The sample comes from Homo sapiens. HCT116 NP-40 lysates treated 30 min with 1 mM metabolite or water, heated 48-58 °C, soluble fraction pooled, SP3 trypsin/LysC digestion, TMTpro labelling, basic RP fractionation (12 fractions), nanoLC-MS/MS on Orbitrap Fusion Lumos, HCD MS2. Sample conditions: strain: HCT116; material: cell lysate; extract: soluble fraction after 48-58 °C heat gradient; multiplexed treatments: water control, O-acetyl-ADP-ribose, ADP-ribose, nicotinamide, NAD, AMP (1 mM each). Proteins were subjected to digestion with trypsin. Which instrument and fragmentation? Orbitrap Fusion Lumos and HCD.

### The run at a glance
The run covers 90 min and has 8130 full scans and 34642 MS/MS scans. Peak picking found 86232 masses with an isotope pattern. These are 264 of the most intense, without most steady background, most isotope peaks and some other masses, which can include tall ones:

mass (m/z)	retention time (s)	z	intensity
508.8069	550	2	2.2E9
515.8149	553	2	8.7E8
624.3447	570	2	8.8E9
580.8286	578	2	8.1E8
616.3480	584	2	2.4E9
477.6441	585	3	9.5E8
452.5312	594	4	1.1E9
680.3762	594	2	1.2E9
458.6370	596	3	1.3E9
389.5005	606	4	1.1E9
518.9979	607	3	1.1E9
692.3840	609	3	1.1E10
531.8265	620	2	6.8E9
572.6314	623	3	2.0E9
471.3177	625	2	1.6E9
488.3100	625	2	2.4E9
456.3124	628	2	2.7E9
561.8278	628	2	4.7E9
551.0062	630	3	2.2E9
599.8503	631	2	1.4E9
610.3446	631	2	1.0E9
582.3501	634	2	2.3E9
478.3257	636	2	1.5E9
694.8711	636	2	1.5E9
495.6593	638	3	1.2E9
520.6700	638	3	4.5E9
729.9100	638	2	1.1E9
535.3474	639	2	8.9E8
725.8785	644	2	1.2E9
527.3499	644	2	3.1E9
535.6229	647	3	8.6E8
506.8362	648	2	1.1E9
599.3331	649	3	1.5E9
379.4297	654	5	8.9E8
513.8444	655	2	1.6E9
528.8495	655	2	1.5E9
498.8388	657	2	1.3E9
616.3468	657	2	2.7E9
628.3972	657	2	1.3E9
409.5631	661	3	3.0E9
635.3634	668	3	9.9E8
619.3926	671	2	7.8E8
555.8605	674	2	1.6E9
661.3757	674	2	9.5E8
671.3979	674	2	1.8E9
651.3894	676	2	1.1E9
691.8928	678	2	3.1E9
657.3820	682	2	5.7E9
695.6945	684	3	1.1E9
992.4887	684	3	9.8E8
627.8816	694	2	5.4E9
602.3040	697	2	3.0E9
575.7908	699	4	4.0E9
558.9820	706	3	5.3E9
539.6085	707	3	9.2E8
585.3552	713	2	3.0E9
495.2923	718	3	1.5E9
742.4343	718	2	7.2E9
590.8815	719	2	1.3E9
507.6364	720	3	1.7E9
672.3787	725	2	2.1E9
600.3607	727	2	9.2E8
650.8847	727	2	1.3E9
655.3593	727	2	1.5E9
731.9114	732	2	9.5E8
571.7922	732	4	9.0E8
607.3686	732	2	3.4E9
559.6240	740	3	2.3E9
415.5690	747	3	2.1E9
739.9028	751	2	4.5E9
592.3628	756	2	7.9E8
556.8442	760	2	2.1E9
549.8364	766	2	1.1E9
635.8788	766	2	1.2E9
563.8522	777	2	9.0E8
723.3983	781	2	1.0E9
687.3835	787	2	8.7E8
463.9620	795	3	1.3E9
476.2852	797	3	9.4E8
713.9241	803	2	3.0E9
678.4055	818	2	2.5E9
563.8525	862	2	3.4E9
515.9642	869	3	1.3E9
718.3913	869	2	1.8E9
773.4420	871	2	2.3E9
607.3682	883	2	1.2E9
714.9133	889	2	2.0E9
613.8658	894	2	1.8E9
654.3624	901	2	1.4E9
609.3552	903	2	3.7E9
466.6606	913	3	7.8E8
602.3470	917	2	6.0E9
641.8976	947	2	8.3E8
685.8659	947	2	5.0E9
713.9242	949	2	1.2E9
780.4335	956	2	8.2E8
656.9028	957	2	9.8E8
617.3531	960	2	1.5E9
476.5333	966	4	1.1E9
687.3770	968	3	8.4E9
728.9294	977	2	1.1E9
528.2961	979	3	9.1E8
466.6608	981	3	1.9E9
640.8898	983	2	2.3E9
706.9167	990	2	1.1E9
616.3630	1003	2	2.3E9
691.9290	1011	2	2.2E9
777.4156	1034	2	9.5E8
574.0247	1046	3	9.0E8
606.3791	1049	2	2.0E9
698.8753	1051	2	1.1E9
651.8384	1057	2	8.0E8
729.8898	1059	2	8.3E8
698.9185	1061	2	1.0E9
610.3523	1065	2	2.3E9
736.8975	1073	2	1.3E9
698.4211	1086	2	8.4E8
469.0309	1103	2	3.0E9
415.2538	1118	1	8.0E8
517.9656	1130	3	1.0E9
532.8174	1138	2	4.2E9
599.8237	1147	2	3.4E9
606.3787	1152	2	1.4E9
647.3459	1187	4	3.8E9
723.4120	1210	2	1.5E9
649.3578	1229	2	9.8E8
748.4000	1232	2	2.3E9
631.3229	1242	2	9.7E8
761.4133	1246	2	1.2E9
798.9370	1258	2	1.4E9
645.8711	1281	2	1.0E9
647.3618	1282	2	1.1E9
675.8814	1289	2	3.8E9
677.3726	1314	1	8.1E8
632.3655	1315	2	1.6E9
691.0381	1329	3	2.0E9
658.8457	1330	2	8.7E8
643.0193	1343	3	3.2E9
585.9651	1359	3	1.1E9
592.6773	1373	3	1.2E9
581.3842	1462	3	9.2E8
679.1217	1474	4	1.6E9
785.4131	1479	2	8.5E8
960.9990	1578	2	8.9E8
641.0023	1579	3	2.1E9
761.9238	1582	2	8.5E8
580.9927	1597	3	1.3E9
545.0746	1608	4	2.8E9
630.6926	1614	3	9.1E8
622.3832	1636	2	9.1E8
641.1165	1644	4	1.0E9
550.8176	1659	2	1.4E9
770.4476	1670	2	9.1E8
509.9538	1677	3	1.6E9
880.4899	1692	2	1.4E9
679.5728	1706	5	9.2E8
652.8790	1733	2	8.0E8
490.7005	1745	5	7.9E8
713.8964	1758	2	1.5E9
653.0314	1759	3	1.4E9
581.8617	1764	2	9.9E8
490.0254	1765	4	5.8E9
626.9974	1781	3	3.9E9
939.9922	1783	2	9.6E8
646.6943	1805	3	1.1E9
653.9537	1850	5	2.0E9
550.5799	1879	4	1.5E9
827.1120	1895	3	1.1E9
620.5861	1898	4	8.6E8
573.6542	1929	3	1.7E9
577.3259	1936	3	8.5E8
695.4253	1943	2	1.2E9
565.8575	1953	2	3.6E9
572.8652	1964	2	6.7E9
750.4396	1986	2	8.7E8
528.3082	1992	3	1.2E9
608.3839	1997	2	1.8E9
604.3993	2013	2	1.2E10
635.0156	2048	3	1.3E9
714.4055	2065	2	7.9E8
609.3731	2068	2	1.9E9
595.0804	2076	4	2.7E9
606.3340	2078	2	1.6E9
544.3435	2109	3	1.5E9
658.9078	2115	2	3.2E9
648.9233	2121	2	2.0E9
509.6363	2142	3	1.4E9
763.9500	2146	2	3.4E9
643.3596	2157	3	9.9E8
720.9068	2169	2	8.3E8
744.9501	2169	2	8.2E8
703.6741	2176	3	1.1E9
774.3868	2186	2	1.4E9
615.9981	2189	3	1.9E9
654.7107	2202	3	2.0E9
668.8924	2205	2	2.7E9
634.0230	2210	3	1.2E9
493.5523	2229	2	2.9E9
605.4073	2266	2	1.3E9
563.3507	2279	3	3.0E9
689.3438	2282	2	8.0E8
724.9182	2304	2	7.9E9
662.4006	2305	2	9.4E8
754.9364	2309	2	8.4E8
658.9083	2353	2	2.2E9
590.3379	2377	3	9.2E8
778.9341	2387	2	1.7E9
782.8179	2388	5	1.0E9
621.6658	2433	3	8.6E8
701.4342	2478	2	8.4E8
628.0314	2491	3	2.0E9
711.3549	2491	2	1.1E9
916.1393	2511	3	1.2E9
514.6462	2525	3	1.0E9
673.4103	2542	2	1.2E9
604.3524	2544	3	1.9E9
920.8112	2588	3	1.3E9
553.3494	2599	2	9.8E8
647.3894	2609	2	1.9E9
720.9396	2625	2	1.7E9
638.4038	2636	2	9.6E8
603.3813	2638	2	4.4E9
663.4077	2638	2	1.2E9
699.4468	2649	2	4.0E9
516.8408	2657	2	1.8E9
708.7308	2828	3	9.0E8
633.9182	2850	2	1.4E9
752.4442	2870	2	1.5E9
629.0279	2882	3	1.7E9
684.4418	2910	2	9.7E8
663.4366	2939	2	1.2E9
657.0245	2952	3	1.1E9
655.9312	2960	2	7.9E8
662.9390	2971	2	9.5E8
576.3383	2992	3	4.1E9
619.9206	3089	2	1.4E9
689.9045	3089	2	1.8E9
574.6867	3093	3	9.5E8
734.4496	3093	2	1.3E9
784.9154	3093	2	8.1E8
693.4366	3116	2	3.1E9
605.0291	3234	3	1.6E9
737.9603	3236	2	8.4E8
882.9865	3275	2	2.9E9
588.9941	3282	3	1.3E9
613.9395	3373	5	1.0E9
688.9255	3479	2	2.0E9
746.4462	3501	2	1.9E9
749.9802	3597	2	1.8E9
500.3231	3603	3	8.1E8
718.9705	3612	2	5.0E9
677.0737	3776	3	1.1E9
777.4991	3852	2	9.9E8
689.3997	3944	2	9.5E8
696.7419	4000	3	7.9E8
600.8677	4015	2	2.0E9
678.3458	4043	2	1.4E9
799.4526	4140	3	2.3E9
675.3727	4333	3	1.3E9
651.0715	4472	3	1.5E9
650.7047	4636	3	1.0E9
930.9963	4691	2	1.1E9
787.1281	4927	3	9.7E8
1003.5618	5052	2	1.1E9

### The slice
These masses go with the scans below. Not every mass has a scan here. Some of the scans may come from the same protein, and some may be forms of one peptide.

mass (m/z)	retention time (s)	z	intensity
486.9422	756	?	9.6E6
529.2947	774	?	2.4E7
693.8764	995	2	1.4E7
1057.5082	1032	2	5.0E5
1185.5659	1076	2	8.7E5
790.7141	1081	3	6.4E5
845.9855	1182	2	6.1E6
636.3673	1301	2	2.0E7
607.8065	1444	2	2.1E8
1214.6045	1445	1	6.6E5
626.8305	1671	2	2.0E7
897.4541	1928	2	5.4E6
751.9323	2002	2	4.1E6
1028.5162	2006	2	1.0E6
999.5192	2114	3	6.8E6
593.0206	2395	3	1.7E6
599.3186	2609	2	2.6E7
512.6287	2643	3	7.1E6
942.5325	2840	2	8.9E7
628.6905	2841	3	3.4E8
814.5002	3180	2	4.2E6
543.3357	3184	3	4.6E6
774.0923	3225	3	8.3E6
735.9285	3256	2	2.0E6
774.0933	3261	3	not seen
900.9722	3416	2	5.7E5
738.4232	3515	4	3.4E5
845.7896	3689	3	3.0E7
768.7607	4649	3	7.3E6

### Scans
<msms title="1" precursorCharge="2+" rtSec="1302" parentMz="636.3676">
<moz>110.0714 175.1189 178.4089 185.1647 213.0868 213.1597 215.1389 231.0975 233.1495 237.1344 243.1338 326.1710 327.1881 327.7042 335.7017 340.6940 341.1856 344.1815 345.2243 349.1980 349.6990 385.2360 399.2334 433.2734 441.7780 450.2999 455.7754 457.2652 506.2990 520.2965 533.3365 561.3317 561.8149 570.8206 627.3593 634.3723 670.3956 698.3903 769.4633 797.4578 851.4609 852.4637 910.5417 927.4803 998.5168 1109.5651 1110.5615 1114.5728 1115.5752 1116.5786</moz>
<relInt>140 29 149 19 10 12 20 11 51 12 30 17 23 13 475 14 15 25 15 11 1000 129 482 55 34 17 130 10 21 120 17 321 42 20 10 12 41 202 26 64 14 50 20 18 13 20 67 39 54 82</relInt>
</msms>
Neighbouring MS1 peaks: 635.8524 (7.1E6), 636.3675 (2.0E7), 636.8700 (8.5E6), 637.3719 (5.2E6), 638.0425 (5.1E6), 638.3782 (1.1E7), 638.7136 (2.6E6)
Ranking:
1) (tmtpro)-QQHVIETL (confident, 99%)
Protein: T-complex protein 1 subunit epsilon (CCT5, P48643)
Peak identities: {"b4(2+)": 399.2334, "b2": 561.3317, "b3": 698.3903, "H immonium": 110.0714, "b5(2+)": 455.7754, "b6(2+)": 520.2965, "b4": 797.4578, "b1": 433.2734, "y2": 233.1495, "b7-H2O(2+)": 561.8149, "a3": 670.3956, "int(IE)": 243.1338, "a4": 769.4633, "y3-H2O": 344.1815, "b5": 910.5417, "y2-H2O": 215.1389, "b7(2+)": 570.8206, "int(VI-CO)": 185.1647, "a2": 533.3365, "int(VI)": 213.1597, "int(HV)": 237.1344, "int(ET)": 231.0975, "y4-H2O": 457.2652, "prec-H2O(2+)": 627.3593, "int(ET-H2O)": 213.0868}

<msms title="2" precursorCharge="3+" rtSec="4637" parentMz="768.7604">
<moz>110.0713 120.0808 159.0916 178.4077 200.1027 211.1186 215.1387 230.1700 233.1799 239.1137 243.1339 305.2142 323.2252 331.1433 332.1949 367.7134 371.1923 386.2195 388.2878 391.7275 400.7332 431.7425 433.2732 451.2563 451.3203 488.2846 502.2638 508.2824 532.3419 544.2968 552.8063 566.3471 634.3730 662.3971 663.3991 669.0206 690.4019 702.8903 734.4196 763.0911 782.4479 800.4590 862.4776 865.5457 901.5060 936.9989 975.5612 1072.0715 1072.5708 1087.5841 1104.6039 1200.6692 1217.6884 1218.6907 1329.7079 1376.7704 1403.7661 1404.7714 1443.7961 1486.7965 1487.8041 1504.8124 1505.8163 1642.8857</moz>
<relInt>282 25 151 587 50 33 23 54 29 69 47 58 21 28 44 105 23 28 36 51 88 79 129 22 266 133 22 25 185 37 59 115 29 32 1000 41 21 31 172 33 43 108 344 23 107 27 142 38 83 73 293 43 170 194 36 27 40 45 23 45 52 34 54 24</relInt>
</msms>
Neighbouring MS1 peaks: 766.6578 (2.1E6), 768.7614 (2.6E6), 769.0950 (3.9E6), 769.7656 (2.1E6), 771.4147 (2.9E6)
Ranking:
1) (tmtpro)-QVMAQIELWTHPDK(tmtpro) (confident, 99%)
Protein: Adenosylhomocysteinase (AHCY, P23526)
Peak identities: {"y3": 663.3991, "b5": 862.4776, "b7": 1104.6039, "H immonium": 110.0713, "y1": 451.3203, "b8 13C": 1218.6907, "b2": 532.3419, "b4": 734.4196, "b8": 1217.6884, "W immonium": 159.0916, "b6": 975.5612, "b1": 433.2732, "y2": 566.3471, "y4": 800.4590, "y5": 901.5060, "y4(2+)": 400.7332, "y6": 1087.5841, "int(TH)": 239.1137, "cleaved tag": 305.2142, "b10 13C": 1505.8163, "b10-H2O 13C": 1487.8041, "y4-H2O(2+)": 391.7275, "int(AQ)": 200.1027, "int(IE)": 243.1339, "b10-H2O": 1486.7965, "b9 13C": 1404.7714, "y4-H2O": 782.4479, "y7": 1200.6692, "b9": 1403.7661, "y6(2+)": 544.2968, "y8": 1329.7079, "b10": 1504.8124, "prec-NH3(3+)": 763.0911, "int(TH-CO)": 211.1186, "int(MAQ)": 331.1433, "int(IE-CO)": 215.1387, "int(QIE)": 371.1923, "y5(2+)": 451.2563}

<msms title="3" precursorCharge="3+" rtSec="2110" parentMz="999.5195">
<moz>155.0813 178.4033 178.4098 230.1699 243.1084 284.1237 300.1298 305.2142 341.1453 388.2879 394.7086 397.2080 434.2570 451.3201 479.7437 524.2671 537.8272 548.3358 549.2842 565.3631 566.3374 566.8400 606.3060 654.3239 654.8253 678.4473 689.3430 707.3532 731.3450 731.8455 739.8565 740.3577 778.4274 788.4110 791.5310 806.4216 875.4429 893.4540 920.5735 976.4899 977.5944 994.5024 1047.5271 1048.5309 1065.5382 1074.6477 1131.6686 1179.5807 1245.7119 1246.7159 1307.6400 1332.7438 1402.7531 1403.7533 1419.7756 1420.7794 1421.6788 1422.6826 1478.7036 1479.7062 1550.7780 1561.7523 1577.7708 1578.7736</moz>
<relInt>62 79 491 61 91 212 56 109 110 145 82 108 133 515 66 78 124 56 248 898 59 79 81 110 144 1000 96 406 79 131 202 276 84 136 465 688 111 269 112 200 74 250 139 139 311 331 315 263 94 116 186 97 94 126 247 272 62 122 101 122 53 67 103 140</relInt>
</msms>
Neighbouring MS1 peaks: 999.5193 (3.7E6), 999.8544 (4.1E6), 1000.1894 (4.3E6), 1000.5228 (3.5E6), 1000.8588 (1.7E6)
Ranking:
1) (tmtpro)-EDGTVSTANQNGVSSNGPGEILNK(tmtpro) (confident, 99%)
Protein: Mesoderm induction early response protein 1 (MIER1, Q8N108)
Peak identities: {"y3": 678.4473, "y2": 565.3631, "b5": 806.4216, "y1": 451.3201, "y4": 791.5310, "b4": 707.3532, "y7": 1074.6477, "y8": 1131.6686, "b8": 1065.5382, "y11 13C": 1420.7794, "b6": 893.4540, "b9": 1179.5807, "b7": 994.5024, "b2": 549.2842, "y11": 1419.7756, "int(PGE)": 284.1237, "b7-H2O": 976.4899, "b10": 1307.6400, "b13 13C": 1578.7736, "b8-H2O 13C": 1048.5309, "b8-H2O": 1047.5271, "b5-H2O": 788.4110, "b1": 434.2570, "y11-NH3 13C": 1403.7533, "y7(2+)": 537.8272, "b12 13C": 1479.7062, "y9 13C": 1246.7159, "y5": 920.5735, "b6-H2O": 875.4429, "int(GPGE)": 341.1453, "cleaved tag": 305.2142, "int(PGEI)": 397.2080, "b13": 1577.7708, "b12": 1478.7036, "y10": 1332.7438, "b4-H2O": 689.3430, "y9": 1245.7119, "y11-NH3": 1402.7531, "int(NQ)": 243.1084, "a5": 778.4274, "b3": 606.3060, "y8(2+) 13C": 566.8400, "y6": 977.5944, "int(GP)": 155.0813, "b11": 1421.6788, "y8(2+)": 566.3374, "int(QNG)": 300.1298, "y2-NH3": 548.3358}

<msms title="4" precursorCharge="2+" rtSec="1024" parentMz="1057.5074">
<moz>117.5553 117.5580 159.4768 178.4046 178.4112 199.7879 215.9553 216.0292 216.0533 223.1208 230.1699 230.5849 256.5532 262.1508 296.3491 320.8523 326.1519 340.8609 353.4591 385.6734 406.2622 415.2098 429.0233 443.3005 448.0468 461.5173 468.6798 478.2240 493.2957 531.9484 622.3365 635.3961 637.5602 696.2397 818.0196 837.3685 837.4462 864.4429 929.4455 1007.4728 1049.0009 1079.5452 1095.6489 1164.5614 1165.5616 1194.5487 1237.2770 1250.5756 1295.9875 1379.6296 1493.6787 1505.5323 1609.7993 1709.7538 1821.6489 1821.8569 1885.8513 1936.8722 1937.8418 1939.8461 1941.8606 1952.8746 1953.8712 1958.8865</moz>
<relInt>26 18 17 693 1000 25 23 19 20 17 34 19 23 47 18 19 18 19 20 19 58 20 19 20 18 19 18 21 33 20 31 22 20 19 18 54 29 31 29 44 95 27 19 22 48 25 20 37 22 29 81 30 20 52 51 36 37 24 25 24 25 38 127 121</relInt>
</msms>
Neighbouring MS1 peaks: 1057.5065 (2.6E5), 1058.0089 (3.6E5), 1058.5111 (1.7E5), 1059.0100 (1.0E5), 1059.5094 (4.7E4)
Ranking:
1) (tmtpro)-TSENQGWGLGTNSSESR (probable, 90%)
Protein: Ataxin-7-like protein 3 (ATXN7L3, Q14CW9)
Peak identities: {"prec-NH3(2+)": 1049.0009, "b1": 406.2622, "y8": 837.3685, "y2": 262.1508, "y10": 1007.4728, "y12": 1250.5756, "b2": 493.2957, "b3": 622.3365, "b5": 864.4429, "b8": 1164.5614, "y4": 478.2240}

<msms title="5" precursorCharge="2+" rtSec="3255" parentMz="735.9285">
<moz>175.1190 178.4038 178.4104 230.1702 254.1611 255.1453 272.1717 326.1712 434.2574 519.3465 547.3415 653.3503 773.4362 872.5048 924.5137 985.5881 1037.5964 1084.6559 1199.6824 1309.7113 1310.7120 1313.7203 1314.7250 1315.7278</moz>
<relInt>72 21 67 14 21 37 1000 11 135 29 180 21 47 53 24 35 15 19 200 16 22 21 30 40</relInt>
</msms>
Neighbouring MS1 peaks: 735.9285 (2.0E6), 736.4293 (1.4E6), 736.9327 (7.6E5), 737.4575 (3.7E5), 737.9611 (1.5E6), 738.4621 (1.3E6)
Ranking:
1) (tmtpro)-EIPEVLVDPR (confident, 99%)
Protein: Serine/threonine-protein kinase PLK1 (PLK1, P53350)
Peak identities: {"y2": 272.1717, "b8": 1199.6824, "b2": 547.3415, "b1": 434.2574, "y1": 175.1190, "b5": 872.5048, "b4": 773.4362, "y2-NH3": 255.1453, "b6": 985.5881, "a2": 519.3465, "y8": 924.5137, "int(PEVLVD)": 653.3503, "y2-H2O": 254.1611, "b7": 1084.6559, "y9": 1037.5964, "int(PEV)": 326.1712}

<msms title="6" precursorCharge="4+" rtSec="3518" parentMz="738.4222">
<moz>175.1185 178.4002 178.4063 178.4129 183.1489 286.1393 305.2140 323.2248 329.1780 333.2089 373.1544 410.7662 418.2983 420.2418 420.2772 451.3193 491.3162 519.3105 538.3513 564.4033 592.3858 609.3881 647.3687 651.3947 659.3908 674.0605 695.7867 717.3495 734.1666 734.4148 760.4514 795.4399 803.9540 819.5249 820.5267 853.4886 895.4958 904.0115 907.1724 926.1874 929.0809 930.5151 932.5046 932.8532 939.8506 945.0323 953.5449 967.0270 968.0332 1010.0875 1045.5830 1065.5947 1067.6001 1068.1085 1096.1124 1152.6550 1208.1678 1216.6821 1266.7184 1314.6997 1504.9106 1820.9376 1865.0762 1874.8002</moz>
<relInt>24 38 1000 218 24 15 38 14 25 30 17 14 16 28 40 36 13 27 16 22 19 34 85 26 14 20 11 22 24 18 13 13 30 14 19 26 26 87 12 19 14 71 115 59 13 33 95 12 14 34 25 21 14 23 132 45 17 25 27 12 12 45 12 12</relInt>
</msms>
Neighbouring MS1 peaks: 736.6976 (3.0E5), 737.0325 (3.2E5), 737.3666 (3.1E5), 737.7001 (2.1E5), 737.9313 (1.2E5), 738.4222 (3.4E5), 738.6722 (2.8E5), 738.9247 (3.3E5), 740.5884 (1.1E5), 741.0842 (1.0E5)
Ranking:
1) (tmtpro)-DVQIGDIVTVGEC(cam)RPLSK(tmtpro)TVR (confident, 99%)
Protein: Small ribosomal subunit protein uS17 (RPS11, P62280)
Peak identities: {"y17(2+)": 1096.1124, "b6": 932.5046, "y14(2+)": 953.5449, "y13(2+)": 904.0115, "b3": 647.3687, "y18(2+)": 1152.6550, "cleaved tag": 305.2140, "y15(2+)": 1010.0875, "y14-NH3(2+)": 945.0323, "y11(2+)": 803.9540, "b1": 420.2418, "b2": 519.3105, "y12(2+)": 853.4886, "y13-NH3(2+)": 895.4958, "b7": 1045.5830, "y19(2+)": 1216.6821, "prec-NH3(4+)": 734.1666, "y1": 175.1185, "y16(2+) 13C": 1068.1085, "b20(3+)": 926.1874, "prec-NH3(4+) 13C": 734.4148, "y19-NH3(2+)": 1208.1678, "int(IGD)": 286.1393, "y16(2+)": 1067.6001, "y11-NH3(2+)": 795.4399, "b4": 760.4514, "a2": 491.3162}

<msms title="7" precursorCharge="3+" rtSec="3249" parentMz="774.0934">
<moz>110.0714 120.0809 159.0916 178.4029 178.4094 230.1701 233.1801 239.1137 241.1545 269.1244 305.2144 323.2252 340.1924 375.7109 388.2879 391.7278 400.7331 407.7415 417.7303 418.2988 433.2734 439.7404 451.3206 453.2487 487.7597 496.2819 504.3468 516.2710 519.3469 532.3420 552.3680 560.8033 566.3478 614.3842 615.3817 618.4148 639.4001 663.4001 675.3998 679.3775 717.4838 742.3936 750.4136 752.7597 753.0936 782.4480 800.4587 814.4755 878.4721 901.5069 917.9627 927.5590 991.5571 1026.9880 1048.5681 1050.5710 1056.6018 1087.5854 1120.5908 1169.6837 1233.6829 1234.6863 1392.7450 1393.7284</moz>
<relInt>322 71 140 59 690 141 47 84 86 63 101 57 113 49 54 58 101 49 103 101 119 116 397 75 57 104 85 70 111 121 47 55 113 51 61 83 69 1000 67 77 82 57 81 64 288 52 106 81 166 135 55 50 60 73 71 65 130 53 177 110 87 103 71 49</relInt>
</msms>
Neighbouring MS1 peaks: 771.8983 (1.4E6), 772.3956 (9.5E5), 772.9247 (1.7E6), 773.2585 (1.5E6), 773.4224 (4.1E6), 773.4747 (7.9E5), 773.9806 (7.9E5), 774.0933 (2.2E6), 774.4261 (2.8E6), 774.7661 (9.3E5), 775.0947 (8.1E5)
Against scan 2, this peptide measures about 16.00 Da heavier. Shared peaks include scan 2's b2, y1, y2, y3, y4, y4(2+), y5 and y6. Moved by the same mass: scan 2's b4 to 750.4136, b5 to 878.4721, b6 to 991.5571, b7 to 1120.5908, b8 to 1233.6829.
Ranking:
1) (tmtpro)-QVM(ox)AQIELWTHPDK(tmtpro) (confident, 99%)
Protein: Adenosylhomocysteinase (AHCY, P23526)
Peak identities: {"y3": 663.4001, "y1": 451.3206, "H immonium": 110.0714, "b7": 1120.5908, "b5": 878.4721, "W immonium": 159.0916, "y5": 901.5069, "b7-CH4SO": 1056.6018, "b2": 532.3420, "b1": 433.2734, "y2": 566.3478, "b8-CH4SO": 1169.6837, "y4": 800.4587, "b8 13C": 1234.6863, "y4(2+)": 400.7331, "cleaved tag": 305.2144, "b8": 1233.6829, "a2": 504.3468, "int(TH)": 239.1137, "b5-CH4SO": 814.4755, "b4": 750.4136, "b3": 679.3775, "prec-CH4SO(3+)": 752.7597, "b3-CH4SO": 615.3817, "b6": 991.5571, "y4-H2O(2+)": 391.7278, "y6": 1087.5854, "y4-H2O": 782.4480, "b6-CH4SO": 927.5590}

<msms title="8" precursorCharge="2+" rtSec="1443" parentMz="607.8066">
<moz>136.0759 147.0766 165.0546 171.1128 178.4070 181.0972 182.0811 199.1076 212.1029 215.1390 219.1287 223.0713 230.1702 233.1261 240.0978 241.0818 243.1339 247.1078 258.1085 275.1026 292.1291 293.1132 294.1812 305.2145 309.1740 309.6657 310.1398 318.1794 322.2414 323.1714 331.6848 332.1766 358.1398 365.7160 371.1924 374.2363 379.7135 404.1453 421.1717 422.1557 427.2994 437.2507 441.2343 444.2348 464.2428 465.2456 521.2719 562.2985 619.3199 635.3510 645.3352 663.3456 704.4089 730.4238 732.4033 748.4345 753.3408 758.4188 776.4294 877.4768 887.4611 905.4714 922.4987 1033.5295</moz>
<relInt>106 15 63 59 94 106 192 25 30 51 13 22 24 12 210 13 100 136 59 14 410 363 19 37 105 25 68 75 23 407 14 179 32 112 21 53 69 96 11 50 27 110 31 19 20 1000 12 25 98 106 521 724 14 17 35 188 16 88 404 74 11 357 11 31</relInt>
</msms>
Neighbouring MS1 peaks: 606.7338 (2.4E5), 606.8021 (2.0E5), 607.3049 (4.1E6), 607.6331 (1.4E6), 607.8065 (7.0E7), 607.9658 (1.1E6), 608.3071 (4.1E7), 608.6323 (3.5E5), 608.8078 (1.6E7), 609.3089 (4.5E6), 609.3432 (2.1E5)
Ranking:
1) (tmtpro)-C(cam)PTLEQY (confident, 99%)
Protein: T-complex protein 1 subunit epsilon (CCT5, P48643)
Peak identities: {"b1": 465.2456, "b3": 663.3456, "b3-H2O": 645.3352, "y2-H2O": 292.1291, "b4": 776.4294, "y2-NH3": 293.1132, "b5": 905.4714, "int(EQ-H2O)": 240.0978, "y1": 182.0811, "a4": 748.4345, "a1": 437.2507, "Y immonium": 136.0759, "int(PT-H2O)": 181.0972, "a3": 635.3510, "int(LE)": 243.1339, "b4-H2O": 758.4188, "a5": 877.4768, "y2": 310.1398, "int(PT-CO)": 171.1128, "int(EQ)": 258.1085, "int(TL)": 215.1390, "y3-NH3": 422.1557, "cleaved tag": 305.2145, "int(PTLE)": 441.2343, "b6": 1033.5295, "int(PT)": 199.1076, "b2": 562.2985, "int(LEQ)": 371.1924, "b5-H2O": 887.4611, "y3-H2O": 421.1717}

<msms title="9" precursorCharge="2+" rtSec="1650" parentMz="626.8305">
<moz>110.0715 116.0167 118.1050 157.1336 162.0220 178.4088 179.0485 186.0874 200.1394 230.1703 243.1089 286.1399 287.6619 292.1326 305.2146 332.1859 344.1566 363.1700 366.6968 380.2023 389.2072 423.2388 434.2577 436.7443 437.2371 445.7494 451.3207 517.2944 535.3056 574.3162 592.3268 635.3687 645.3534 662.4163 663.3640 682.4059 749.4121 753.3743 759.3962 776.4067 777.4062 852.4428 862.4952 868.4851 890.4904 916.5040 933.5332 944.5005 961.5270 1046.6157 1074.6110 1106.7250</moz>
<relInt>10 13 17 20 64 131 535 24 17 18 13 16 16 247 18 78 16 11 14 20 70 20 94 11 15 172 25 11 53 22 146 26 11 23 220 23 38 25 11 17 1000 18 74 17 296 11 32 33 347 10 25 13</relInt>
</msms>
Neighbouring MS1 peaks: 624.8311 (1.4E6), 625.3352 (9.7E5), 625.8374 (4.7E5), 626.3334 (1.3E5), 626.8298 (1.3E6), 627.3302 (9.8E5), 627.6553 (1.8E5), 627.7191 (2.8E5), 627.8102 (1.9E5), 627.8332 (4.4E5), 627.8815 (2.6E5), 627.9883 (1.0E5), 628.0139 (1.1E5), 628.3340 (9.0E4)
Ranking:
1) (tmtpro)-ETGANLAIC(cam) (confident, 99%)
Protein: T-complex protein 1 subunit epsilon (CCT5, P48643)
Peak identities: {"b5": 777.4062, "y1": 179.0485, "b7": 961.5270, "b6": 890.4904, "y2": 292.1326, "b4": 663.3640, "b3": 592.3268, "b1": 434.2577, "a6": 862.4952, "b2": 535.3056, "a5": 749.4121, "b7-NH3": 944.5005, "a7": 933.5332, "a4": 635.3687, "b8": 1074.6110, "int(AN)": 186.0874, "b3-H2O": 574.3162, "cleaved tag": 305.2146, "int(TGAN)": 344.1566, "int(GAN)": 243.1089, "y3": 363.1700, "b4-H2O": 645.3534, "b5-H2O": 759.3962, "b2-H2O": 517.2944, "a8": 1046.6157}

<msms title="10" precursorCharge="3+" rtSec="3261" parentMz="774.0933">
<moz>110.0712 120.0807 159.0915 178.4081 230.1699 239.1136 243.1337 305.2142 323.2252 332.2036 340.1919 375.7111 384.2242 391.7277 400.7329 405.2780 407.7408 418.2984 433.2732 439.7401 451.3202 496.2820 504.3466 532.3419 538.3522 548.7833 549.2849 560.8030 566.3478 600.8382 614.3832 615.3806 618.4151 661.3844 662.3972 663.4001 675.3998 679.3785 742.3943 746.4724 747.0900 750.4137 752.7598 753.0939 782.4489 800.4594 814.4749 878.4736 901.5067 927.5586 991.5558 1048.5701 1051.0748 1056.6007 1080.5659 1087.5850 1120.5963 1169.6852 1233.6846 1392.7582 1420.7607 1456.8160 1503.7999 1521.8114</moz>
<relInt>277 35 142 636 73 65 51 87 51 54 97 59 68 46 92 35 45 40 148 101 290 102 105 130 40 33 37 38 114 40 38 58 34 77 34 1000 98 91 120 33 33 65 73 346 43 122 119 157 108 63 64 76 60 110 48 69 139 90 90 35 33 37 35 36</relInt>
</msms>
The same precursor as scan 7 and at about the same time. The peaks in common include that scan's b8, y1, y2, y3, y4, y4(2+), y5 and y6.
Ranking:
1) (tmtpro)-QVM(ox)AQIELWTHPDK(tmtpro) (confident, 99%)
Protein: Adenosylhomocysteinase (AHCY, P23526)
Peak identities: {"y3": 663.4001, "y1": 451.3202, "H immonium": 110.0712, "b5": 878.4736, "b1": 433.2732, "W immonium": 159.0915, "b7": 1120.5963, "b2": 532.3419, "y4": 800.4594, "b5-CH4SO": 814.4749, "y2": 566.3478, "b7-CH4SO": 1056.6007, "y5": 901.5067, "a2": 504.3466, "y4(2+)": 400.7329, "b3": 679.3785, "b8": 1233.6846, "b8-CH4SO": 1169.6852, "cleaved tag": 305.2142, "prec-CH4SO(3+)": 752.7598, "y6": 1087.5850, "int(TH)": 239.1136, "b4": 750.4137, "b6": 991.5558, "b6-CH4SO": 927.5586, "b3-CH4SO": 615.3806, "y3(2+)": 332.2036, "int(IE)": 243.1337, "y4-H2O(2+)": 391.7277, "y4-H2O": 782.4489, "y7(2+)": 600.8382, "b10-CH4SO": 1456.8160, "a1": 405.2780}

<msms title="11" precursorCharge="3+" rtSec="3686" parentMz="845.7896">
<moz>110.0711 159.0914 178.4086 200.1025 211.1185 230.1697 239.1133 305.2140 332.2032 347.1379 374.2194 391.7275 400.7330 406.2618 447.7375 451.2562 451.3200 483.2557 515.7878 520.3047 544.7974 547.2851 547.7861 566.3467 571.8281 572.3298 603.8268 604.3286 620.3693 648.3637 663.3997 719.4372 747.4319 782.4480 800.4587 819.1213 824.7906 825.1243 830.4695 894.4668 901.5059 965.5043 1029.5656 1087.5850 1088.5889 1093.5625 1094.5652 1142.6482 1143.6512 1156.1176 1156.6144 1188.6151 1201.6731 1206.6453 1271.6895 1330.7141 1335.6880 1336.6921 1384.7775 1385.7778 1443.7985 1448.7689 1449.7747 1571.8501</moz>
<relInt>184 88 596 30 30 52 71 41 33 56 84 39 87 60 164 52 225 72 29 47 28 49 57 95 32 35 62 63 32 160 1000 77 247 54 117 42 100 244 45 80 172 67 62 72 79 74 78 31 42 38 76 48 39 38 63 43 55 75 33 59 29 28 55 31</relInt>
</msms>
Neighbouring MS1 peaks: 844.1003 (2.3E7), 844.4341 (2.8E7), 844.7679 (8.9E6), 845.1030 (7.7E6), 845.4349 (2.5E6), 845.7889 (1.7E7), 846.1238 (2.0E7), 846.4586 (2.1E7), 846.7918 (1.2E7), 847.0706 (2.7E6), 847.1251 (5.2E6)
Against scan 7, the neutral mass is about 215.09 Da heavier. Recurring here: scan 7's y1, y2, y3, y4, y4(2+), y5 and y6. Shifted by that mass: that scan's b1 to 648.3637 (b3 here), b2 to 747.4319 (b4 here), b3 to 894.4668 (b5 here), b4 to 965.5043 (b6 here), b5 to 1093.5625 (b7 here).
Ranking:
1) (tmtpro)-TNQVM(ox)AQIELWTHPDK(tmtpro) (confident, 99%)
Protein: Adenosylhomocysteinase (AHCY, P23526)
Peak identities: {"y3": 663.3997, "b4": 747.4319, "y1": 451.3200, "H immonium": 110.0711, "y5": 901.5059, "b3": 648.3637, "y4": 800.4587, "y2": 566.3467, "W immonium": 159.0914, "y4(2+)": 400.7330, "b5": 894.4668, "y6 13C": 1088.5889, "b7 13C": 1094.5652, "a4": 719.4372, "b9 13C": 1336.6921, "b7": 1093.5625, "y6": 1087.5850, "int(TH)": 239.1133, "b6": 965.5043, "b9-CH4SO": 1271.6895, "b7-CH4SO": 1029.5656, "b1": 406.2618, "int(M(ox)AQ)": 347.1379, "b9": 1335.6880, "y4-H2O": 782.4480, "y5(2+)": 451.2562, "b2": 520.3047, "b5-CH4SO": 830.4695, "b8-CH4SO 13C": 1143.6512, "cleaved tag": 305.2140, "y4-H2O(2+)": 391.7275, "b8": 1206.6453, "y3(2+)": 332.2032, "b10-CH4SO": 1384.7775, "a3": 620.3693, "b8-CH4SO": 1142.6482, "int(AQ)": 200.1025, "int(TH-CO)": 211.1185, "b10": 1448.7689}

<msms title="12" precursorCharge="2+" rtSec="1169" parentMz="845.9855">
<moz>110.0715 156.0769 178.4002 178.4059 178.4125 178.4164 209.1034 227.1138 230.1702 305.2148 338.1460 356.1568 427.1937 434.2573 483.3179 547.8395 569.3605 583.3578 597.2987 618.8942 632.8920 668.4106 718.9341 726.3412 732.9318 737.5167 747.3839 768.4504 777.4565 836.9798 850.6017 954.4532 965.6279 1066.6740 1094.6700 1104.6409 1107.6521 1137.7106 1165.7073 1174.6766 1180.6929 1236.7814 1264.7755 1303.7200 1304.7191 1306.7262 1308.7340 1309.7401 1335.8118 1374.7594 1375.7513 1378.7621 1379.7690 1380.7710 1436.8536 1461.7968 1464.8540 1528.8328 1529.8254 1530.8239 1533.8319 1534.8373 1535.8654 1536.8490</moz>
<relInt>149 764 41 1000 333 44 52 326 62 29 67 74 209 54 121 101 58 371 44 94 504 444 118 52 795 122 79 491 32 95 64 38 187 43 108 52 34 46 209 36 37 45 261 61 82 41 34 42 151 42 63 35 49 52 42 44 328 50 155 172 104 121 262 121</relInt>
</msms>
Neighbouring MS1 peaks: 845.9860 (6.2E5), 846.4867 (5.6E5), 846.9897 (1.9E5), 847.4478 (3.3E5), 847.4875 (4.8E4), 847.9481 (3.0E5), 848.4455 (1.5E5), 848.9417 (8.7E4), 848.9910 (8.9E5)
Ranking:
1) (tmtpro)-K(tmtpro)LDEAVAEAH (confident, 99%)
Protein: Adenosylhomocysteinase (AHCY, P23526)
Peak identities: {"b8(2+)": 732.9318, "y1": 156.0769, "b6(2+)": 632.8920, "b9(2+)": 768.4504, "b7(2+)": 668.4106, "b5(2+)": 583.3578, "b8": 1464.8540, "y2": 227.1138, "b6": 1264.7755, "y4": 427.1937, "b5": 1165.7073, "b3": 965.6279, "b7": 1335.8118, "H immonium": 110.0715, "b1": 737.5167, "b4": 1094.6700, "prec-H2O(2+)": 836.9798, "y3": 356.1568, "y3-H2O": 338.1460, "b2": 850.6017, "y7": 726.3412, "y2-H2O": 209.1034, "a5": 1137.7106, "a6": 1236.7814, "y6": 597.2987, "a4": 1066.6740, "a8": 1436.8536, "y9": 954.4532, "cleaved tag": 305.2148}

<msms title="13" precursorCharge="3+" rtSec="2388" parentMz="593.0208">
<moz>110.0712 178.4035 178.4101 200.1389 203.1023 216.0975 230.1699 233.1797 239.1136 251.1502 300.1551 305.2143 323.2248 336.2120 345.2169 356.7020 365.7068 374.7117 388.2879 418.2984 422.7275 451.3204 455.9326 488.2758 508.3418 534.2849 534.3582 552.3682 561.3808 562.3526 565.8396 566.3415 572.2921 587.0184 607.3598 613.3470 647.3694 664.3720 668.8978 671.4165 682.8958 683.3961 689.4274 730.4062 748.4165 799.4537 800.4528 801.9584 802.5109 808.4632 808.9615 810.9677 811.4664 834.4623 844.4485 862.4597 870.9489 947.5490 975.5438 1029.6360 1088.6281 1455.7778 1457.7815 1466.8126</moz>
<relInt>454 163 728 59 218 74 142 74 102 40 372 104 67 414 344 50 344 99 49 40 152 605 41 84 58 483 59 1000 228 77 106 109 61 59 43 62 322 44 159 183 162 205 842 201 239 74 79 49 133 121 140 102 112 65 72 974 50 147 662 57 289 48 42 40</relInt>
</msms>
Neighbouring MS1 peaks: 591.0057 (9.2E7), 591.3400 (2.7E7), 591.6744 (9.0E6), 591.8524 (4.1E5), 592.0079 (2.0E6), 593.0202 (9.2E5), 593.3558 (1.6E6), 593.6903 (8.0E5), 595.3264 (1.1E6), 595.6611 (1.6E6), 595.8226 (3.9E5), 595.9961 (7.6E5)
Ranking:
1) (tmtpro)-GGDLTNLIHTK(tmtpro) (confident, 99%)
Protein: Adenosylhomocysteinase (AHCY, P23526)
Peak identities: {"y2": 552.3682, "b6": 862.4597, "y3": 689.4274, "b7": 975.5438, "y1": 451.3204, "b3": 534.2849, "H immonium": 110.0712, "y3-H2O(2+)": 336.2120, "y3(2+)": 345.2169, "b4": 647.3694, "b8": 1088.6281, "b5": 748.4165, "b5-H2O": 730.4062, "y3-H2O": 671.4165, "a7": 947.5490, "y4": 802.5109, "cleaved tag": 305.2143, "int(HT)": 239.1136, "int(TN)": 216.0975, "b6-H2O": 844.4485, "a6": 834.4623, "b9(2+)": 613.3470, "prec-H2O(3+)": 587.0184, "y2-H2O": 534.3582, "y6": 1029.6360, "int(IH)": 251.1502}

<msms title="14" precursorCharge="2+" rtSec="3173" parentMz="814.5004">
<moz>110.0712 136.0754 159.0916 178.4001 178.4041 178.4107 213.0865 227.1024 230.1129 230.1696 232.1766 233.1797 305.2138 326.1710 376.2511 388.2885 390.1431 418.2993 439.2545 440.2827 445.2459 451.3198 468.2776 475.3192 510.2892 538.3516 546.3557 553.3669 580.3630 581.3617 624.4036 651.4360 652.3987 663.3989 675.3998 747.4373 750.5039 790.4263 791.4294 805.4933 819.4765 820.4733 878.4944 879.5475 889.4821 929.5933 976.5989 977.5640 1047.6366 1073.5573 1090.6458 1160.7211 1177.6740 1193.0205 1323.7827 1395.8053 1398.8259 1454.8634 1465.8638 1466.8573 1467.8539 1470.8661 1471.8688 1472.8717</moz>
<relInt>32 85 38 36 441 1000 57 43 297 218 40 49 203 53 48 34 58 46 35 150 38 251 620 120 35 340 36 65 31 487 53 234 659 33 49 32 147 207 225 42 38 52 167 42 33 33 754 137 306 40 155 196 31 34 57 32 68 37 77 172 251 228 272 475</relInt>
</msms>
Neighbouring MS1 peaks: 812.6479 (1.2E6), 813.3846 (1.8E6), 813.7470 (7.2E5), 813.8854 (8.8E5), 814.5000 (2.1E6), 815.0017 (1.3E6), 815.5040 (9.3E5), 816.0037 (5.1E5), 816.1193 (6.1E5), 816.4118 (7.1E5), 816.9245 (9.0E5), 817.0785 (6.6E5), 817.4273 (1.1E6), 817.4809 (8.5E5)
Ranking:
1) (tmtpro)-YIAPEVLSK(tmtpro) (confident, 99%)
Protein: Serine/threonine-protein kinase PLK1 (PLK1, P53350)
Peak identities: {"y6": 976.5989, "b3": 652.3987, "b1": 468.2776, "b2": 581.3617, "y2": 538.3516, "y7": 1047.6366, "y1": 451.3198, "y3": 651.4360, "cleaved tag": 305.2138, "y8": 1160.7211, "b5": 878.4944, "b7": 1090.6458, "y4": 750.5039, "b6": 977.5640, "Y immonium": 136.0754, "a2": 553.3669, "a3": 624.4036, "int(PEV)": 326.1710, "int(PE)": 227.1024, "y5": 879.5475, "prec-H2O(2+)": 805.4933, "int(PEVL)": 439.2545, "b8": 1177.6740}

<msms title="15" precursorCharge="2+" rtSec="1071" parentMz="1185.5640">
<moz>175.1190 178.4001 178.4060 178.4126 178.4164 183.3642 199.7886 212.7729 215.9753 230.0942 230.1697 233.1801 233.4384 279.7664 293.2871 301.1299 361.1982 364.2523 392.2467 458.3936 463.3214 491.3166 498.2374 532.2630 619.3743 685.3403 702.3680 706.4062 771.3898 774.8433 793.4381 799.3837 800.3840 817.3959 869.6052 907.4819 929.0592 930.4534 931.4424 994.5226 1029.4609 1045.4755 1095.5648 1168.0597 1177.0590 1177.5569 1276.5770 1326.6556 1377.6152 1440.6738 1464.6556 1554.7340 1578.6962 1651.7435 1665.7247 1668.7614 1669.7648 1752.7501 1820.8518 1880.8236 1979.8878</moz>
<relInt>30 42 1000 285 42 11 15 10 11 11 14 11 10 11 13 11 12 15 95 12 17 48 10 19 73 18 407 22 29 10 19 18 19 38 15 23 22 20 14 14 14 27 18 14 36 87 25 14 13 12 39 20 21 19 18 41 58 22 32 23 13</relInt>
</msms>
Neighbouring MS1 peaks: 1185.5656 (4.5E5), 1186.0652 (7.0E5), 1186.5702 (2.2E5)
Ranking:
1) (tmtpro)-SVQSSNSTTENNN(deam)GLGNWR (probable, 95%)
Protein: Trinucleotide repeat-containing gene 6B protein (TNRC6B, Q9UPQ9)
Peak identities: {"y6": 702.3680, "b1": 392.2467, "prec-NH3(2+) 13C": 1177.5569, "b3": 619.3743, "b13 13C": 1669.7648, "b2": 491.3166, "b13": 1668.7614, "y7": 817.3959, "prec-NH3(2+)": 1177.0590, "b15-H2O": 1820.8518, "y1": 175.1190, "y9": 1045.4755, "b6": 907.4819, "b4": 706.4062, "b5": 793.4381, "y4": 532.2630, "b13-NH3": 1651.7435, "y6-NH3": 685.3403, "b8": 1095.5648, "a2": 463.3214, "a1": 364.2523, "b7": 994.5226, "y8": 931.4424, "y2": 361.1982}

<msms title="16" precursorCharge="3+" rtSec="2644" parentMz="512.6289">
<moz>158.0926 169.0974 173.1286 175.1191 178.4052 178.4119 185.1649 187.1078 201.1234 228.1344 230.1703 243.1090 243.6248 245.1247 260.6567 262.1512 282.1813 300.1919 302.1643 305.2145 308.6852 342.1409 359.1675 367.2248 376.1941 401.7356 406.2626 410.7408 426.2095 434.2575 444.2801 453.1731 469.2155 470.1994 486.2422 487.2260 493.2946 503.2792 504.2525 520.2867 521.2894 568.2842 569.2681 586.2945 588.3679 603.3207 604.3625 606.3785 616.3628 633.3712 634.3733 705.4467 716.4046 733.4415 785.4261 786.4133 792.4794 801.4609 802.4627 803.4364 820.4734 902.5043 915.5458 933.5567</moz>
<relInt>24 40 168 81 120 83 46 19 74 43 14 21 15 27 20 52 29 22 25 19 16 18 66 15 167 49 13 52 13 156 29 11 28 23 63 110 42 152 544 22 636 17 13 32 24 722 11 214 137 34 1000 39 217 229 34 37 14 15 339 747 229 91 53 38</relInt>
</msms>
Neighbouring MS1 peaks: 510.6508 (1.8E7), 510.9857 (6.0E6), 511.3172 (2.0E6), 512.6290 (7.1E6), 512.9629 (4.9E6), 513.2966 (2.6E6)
Ranking:
1) (tmtpro)-ESLVSLVQNSR (confident, 99%)
Protein: Protein MIS12 homolog (MIS12, Q9H081)
Peak identities: {"b3": 634.3733, "y7": 803.4364, "y5": 603.3207, "b2": 521.2894, "y4": 504.2525, "b5-H2O": 802.4627, "b4": 733.4415, "b5": 820.4734, "y6": 716.4046, "a3": 606.3785, "int(SL-CO)": 173.1286, "y3": 376.1941, "b1": 434.2575, "b2-H2O": 503.2792, "b3-H2O": 616.3628, "y4-NH3": 487.2260, "y8": 902.5043, "y1": 175.1191, "int(SL)": 201.1234, "y3-NH3": 359.1675, "y4-H2O": 486.2422, "b6-H2O": 915.5458, "y2": 262.1512, "int(VQ)": 228.1344, "a2": 493.2946, "int(VS-H2O)": 169.0974, "a4": 705.4467, "b6": 933.5567, "y7-NH3": 786.4133, "y7-H2O": 785.4261, "y5-NH3": 586.2945, "int(SLV-H2O)": 282.1813, "y2-NH3": 245.1247, "y5(2+)": 302.1643, "y1-NH3": 158.0926, "int(SLV)": 300.1919, "int(QN)": 243.1090, "cleaved tag": 305.2145, "int(VS)": 187.1078, "y4-H2O(2+)": 243.6248, "a5": 792.4794, "a1": 406.2626}

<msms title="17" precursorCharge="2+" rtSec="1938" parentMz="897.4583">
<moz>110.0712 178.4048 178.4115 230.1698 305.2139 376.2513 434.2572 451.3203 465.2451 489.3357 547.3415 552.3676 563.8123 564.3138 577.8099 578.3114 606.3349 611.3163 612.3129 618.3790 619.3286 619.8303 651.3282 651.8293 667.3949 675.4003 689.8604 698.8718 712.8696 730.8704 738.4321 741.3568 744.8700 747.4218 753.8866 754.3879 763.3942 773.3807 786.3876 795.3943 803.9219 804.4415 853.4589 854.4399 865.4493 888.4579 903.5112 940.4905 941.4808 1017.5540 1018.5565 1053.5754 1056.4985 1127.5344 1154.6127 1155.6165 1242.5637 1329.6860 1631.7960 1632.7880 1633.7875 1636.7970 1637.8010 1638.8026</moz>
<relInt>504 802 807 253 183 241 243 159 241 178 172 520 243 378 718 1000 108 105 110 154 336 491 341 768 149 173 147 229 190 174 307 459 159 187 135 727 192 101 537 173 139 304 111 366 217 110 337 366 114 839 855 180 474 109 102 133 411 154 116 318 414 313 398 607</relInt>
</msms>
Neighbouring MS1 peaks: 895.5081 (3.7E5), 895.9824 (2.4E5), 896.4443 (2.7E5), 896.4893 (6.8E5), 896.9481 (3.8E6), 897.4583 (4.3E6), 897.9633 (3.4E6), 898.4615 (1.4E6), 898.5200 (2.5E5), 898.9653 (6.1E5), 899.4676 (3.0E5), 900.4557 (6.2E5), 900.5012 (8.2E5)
Ranking:
1) (tmtpro)-C(cam)FEISDADTK(tmtpro) (probable, 90%)
Protein: Serine/threonine-protein kinase PLK1 (PLK1, P53350)
Peak identities: {"y2": 552.3676, "b6": 1056.4985, "b3": 741.3568, "b8": 1242.5637, "y6": 940.4905, "b4": 854.4399, "y4": 738.4321, "b1": 465.2451, "cleaved tag": 305.2139, "y7": 1053.5754, "y1": 451.3203, "y9": 1329.6860, "y3": 667.3949, "b5": 941.4808, "y5": 853.4589, "b2": 612.3129, "prec-H2O(2+)": 888.4579, "b7": 1127.5344}

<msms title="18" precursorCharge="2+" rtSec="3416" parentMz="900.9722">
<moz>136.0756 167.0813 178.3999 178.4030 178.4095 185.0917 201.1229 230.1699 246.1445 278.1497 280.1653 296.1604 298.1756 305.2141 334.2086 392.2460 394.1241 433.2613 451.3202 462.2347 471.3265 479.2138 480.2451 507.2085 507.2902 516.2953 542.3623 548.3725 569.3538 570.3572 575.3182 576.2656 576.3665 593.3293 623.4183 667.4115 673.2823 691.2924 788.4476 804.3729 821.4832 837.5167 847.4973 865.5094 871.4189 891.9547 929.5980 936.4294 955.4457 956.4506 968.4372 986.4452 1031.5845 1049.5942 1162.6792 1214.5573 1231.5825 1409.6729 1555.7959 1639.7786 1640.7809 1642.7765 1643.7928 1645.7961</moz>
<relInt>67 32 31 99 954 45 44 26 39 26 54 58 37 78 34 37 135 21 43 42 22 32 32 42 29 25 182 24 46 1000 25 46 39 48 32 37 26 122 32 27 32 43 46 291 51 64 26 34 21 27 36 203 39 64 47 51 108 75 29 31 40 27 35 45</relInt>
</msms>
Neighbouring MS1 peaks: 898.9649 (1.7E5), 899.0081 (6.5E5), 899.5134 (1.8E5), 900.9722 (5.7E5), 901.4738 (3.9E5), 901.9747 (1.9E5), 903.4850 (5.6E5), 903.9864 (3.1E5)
Ranking:
1) (tmtpro)-PPAPPTPSIYDDIN (likely, 75%)
2) something else (unlikely, 25%)
Protein: Ataxin-7-like protein 3 (ATXN7L3, Q14CW9), if the peptide is right
Peak identities: {"b3": 570.3572, "b6": 865.5094, "a3": 542.3623, "int(YDD)": 394.1241, "int(PSIYDD)": 691.2924, "y11": 1231.5825, "cleaved tag": 305.2141, "Y immonium": 136.0756, "b8": 1049.5942, "int(PPT)": 296.1604, "int(PSI-H2O)": 280.1653, "y11-NH3": 1214.5573, "int(PPTPSI)": 593.3293, "b9": 1162.6792, "int(PSIYD)": 576.2656, "b6-H2O": 847.4973, "int(PS)": 185.0917, "int(SI)": 201.1229, "a6": 837.5167, "int(IYDD)": 507.2085, "b8-H2O": 1031.5845, "y2": 246.1445, "b4": 667.4115, "int(PSI)": 298.1756, "y8": 936.4294, "int(PPTPS)": 480.2451, "int(SIYD)": 479.2138, "int(PS-H2O)": 167.0813, "b12": 1555.7959, "int(PPT-H2O)": 278.1497, "a2": 471.3265}

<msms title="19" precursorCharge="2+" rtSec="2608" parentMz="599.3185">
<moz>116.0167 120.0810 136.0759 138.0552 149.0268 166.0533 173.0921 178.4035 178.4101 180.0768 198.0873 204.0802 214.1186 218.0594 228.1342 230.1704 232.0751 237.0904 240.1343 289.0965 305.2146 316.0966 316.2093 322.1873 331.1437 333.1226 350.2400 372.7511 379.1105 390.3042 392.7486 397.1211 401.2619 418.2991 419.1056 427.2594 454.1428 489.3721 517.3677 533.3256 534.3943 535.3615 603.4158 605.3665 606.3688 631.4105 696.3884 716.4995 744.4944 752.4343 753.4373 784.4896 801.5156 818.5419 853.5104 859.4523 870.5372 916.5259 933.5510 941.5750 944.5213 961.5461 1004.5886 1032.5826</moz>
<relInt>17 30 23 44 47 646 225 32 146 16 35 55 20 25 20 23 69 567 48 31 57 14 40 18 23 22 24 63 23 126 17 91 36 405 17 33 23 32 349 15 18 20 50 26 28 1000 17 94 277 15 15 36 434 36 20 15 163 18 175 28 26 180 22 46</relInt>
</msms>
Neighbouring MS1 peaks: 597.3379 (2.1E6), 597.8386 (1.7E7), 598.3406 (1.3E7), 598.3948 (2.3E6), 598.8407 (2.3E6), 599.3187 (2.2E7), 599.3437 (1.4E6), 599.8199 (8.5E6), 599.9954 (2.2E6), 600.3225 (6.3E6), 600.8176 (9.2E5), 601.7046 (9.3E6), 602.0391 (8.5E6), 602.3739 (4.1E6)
Ranking:
1) (tmtpro)-LVNLGC(cam)AM(ox) (confident, 99%)
Protein: Adenosylhomocysteinase (AHCY, P23526)
Peak identities: {"b3": 631.4105, "y1": 166.0533, "y2": 237.0904, "b5": 801.5156, "b1": 418.2991, "b2": 517.3677, "b4": 744.4944, "y2-CH4SO": 173.0921, "b6": 961.5461, "a6": 933.5510, "a1": 390.3042, "a4": 716.4995, "y3": 397.1211, "int(C(cam)A)": 232.0751, "cleaved tag": 305.2146, "int(C(cam)A-CO)": 204.0802, "a3": 603.4158, "b7": 1032.5826, "b5-NH3": 784.4896, "a2": 489.3721, "int(GC(cam)A)": 289.0965, "b6-NH3": 944.5213, "int(GC(cam))": 218.0594, "int(LGC(cam))": 331.1437, "y4": 454.1428, "y3-H2O": 379.1105, "a7": 1004.5886, "y3-CH4SO": 333.1226, "int(NL)": 228.1342, "int(VN)": 214.1186}

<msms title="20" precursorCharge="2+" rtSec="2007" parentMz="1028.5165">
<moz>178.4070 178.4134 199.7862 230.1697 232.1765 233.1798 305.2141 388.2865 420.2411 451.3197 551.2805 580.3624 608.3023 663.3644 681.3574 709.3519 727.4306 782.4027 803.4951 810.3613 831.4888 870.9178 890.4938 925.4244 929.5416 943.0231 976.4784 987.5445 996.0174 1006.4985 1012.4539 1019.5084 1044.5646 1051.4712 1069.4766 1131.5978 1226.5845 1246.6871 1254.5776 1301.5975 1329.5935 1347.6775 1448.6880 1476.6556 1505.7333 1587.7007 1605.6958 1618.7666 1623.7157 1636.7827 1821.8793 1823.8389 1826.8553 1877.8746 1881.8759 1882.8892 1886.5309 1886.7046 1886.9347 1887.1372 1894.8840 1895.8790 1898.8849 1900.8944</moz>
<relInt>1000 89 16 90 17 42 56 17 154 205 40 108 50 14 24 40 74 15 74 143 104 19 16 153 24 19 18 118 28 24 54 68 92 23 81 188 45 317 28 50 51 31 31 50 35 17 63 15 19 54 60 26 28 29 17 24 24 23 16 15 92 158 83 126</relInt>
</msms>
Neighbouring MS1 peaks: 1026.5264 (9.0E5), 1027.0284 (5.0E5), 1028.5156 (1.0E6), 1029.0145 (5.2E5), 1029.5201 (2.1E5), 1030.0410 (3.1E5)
Ranking:
1) (tmtpro)-DMGTTDSGPYFEK(tmtpro) (confident, 99%)
Protein: Trinucleotide repeat-containing gene 6B protein (TNRC6B, Q9UPQ9)
Peak identities: {"y1": 451.3197, "y7": 1131.5978, "b1": 420.2411, "b6": 925.4244, "y5": 987.5445, "y2": 580.3624, "y6": 1044.5646, "b8": 1069.4766, "y3": 727.4306, "prec-H2O(2+)": 1019.5084, "b12": 1605.6958, "cleaved tag": 305.2141, "b7": 1012.4539, "y12": 1636.7827, "b10": 1329.5935, "a10": 1301.5975, "b3": 608.3023, "b11": 1476.6556, "b2": 551.2805, "b4": 709.3519, "y11": 1505.7333, "y9": 1347.6775, "a4": 681.3574, "b8-H2O": 1051.4712, "b12-H2O": 1587.7007, "y4": 890.4938, "y12-H2O": 1618.7666}

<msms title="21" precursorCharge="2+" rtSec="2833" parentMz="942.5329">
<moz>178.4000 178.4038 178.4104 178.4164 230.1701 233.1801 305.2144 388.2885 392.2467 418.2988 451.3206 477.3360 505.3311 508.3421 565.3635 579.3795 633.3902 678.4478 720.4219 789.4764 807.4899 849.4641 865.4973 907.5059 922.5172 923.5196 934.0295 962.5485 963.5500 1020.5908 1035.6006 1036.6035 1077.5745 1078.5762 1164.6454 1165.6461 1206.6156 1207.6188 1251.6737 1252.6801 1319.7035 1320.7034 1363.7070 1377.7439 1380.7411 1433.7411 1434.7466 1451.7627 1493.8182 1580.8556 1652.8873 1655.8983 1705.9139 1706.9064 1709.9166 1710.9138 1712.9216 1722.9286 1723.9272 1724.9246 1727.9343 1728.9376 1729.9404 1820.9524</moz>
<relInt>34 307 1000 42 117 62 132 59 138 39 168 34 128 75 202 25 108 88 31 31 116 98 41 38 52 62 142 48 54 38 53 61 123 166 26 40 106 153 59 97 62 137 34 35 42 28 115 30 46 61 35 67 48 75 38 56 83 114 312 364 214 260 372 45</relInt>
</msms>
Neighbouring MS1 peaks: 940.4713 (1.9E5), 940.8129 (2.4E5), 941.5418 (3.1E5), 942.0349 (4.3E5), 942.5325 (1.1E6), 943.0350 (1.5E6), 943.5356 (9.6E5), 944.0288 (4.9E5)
Ranking:
1) (tmtpro)-SLQSELDEINK(tmtpro) (confident, 99%)
Protein: Occludin (OCLN, Q16625)
Peak identities: {"y2": 565.3635, "y1": 451.3206, "b8 13C": 1207.6188, "b1": 392.2467, "cleaved tag": 305.2144, "b2": 505.3311, "b7": 1077.5745, "y4": 807.4899, "b3": 633.3902, "b8": 1206.6156, "b5": 849.4641, "y3": 678.4478, "b9": 1319.7035, "y6 13C": 1036.6035, "y8": 1251.6737, "b6 13C": 963.5500, "y6": 1035.6006, "y5": 922.5172, "b6": 962.5485, "a2": 477.3360, "y4-H2O": 789.4764, "b4": 720.4219, "b10": 1433.7411, "y7": 1164.6454}

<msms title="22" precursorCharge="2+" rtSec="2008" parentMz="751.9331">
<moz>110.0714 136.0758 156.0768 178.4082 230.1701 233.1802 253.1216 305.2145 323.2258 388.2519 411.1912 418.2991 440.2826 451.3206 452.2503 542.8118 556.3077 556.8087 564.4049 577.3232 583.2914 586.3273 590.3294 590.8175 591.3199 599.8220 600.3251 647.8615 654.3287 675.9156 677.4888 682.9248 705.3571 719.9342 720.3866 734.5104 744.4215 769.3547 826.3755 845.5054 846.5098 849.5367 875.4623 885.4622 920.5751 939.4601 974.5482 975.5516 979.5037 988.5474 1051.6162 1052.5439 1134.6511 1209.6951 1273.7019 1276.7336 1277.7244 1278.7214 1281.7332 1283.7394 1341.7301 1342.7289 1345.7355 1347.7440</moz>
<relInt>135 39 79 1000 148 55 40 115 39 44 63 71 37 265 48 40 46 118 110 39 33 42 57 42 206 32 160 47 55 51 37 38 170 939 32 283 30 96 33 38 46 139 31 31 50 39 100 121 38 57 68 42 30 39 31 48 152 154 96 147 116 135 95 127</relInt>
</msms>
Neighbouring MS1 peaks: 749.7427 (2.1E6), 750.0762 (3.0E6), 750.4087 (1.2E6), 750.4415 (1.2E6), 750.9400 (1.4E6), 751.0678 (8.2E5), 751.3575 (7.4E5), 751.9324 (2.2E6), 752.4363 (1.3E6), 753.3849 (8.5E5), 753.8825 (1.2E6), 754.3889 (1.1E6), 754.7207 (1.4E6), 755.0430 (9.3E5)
Ranking:
1) (tmtpro)-M(ox)MAN(deam)GILK(tmtpro) (confident, 99%)
Protein: Adenosylhomocysteinase (AHCY, P23526)
Peak identities: {"prec-CH4SO(2+)": 719.9342, "y4": 734.5104, "y1": 451.3206, "b4-CH4SO": 705.3571, "y5": 849.5367, "cleaved tag": 305.2145, "y2": 564.4049, "b4": 769.3547, "y7": 1051.6162, "b7-CH4SO": 988.5474, "b3-CH4SO": 590.3294, "b3": 654.3287, "y6": 920.5751, "b1": 452.2503, "b7": 1052.5439, "b6": 939.4601, "y3": 677.4888, "b5": 826.3755, "b2": 583.2914, "b6-CH4SO": 875.4623}

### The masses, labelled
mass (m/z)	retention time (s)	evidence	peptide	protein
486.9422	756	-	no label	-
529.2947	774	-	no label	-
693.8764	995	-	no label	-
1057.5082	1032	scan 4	(tmtpro)-TSENQGWGLGTNSSESR	ATXN7L3
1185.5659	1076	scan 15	(tmtpro)-SVQSSNSTTENNN(deam)GLGNWR	TNRC6B
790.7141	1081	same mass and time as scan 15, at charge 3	(tmtpro)-SVQSSNSTTENNN(deam)GLGNWR	TNRC6B
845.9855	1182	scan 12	(tmtpro)-K(tmtpro)LDEAVAEAH	AHCY
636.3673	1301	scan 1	(tmtpro)-QQHVIETL	CCT5
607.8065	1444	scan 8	(tmtpro)-C(cam)PTLEQY	CCT5
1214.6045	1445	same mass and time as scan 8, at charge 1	(tmtpro)-C(cam)PTLEQY	CCT5
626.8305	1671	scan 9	(tmtpro)-ETGANLAIC(cam)	CCT5
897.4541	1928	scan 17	(tmtpro)-C(cam)FEISDADTK(tmtpro)	PLK1
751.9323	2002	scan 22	(tmtpro)-M(ox)MAN(deam)GILK(tmtpro)	AHCY
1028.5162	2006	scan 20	(tmtpro)-DMGTTDSGPYFEK(tmtpro)	TNRC6B
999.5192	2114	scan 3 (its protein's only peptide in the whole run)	(tmtpro)-EDGTVSTANQNGVSSNGPGEILNK(tmtpro)	MIER1 (rests on one peptide)
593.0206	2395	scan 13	(tmtpro)-GGDLTNLIHTK(tmtpro)	AHCY
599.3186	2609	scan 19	(tmtpro)-LVNLGC(cam)AM(ox)	AHCY
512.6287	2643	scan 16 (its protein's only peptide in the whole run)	(tmtpro)-ESLVSLVQNSR	MIS12 (rests on one peptide)
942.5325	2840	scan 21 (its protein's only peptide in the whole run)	(tmtpro)-SLQSELDEINK(tmtpro)	OCLN (rests on one peptide)
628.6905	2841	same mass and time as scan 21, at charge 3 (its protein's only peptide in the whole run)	(tmtpro)-SLQSELDEINK(tmtpro)	OCLN (rests on one peptide)
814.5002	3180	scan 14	(tmtpro)-YIAPEVLSK(tmtpro)	PLK1
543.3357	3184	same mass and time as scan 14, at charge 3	(tmtpro)-YIAPEVLSK(tmtpro)	PLK1
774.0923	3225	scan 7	(tmtpro)-QVM(ox)AQIELWTHPDK(tmtpro)	AHCY
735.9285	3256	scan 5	(tmtpro)-EIPEVLVDPR	PLK1
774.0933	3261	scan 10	(tmtpro)-QVM(ox)AQIELWTHPDK(tmtpro)	AHCY
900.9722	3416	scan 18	(tmtpro)-PPAPPTPSIYDDIN (uncertain)	ATXN7L3, if the peptide is right
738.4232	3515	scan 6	(tmtpro)-DVQIGDIVTVGEC(cam)RPLSK(tmtpro)TVR	RPS11
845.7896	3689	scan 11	(tmtpro)-TNQVM(ox)AQIELWTHPDK(tmtpro)	AHCY
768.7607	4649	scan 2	(tmtpro)-QVMAQIELWTHPDK(tmtpro)	AHCY

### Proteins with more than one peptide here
- Scans 1, 8 and 9: 3 peptides of T-complex protein 1 subunit epsilon (CCT5, P48643). These scans cover residues 294-302, 440-446 and 503-510 of its 541 residues.
- Scans 2, 7, 10, 11, 12, 13, 19 and 22: 6 peptides of Adenosylhomocysteinase (AHCY, P23526). These scans cover residues 132-142, 167-174, 344-351, 363-378 and 389-398 of its 432 residues.
- Scans 5, 14 and 17: 3 peptides of Serine/threonine-protein kinase PLK1 (PLK1, P53350). These scans cover residues 39-48, 67-76 and 217-225 of its 603 residues.
- Scans 15 and 20: 2 peptides of Trinucleotide repeat-containing gene 6B protein (TNRC6B, Q9UPQ9). These scans cover residues 267-285 and 1125-1137 of its 1833 residues.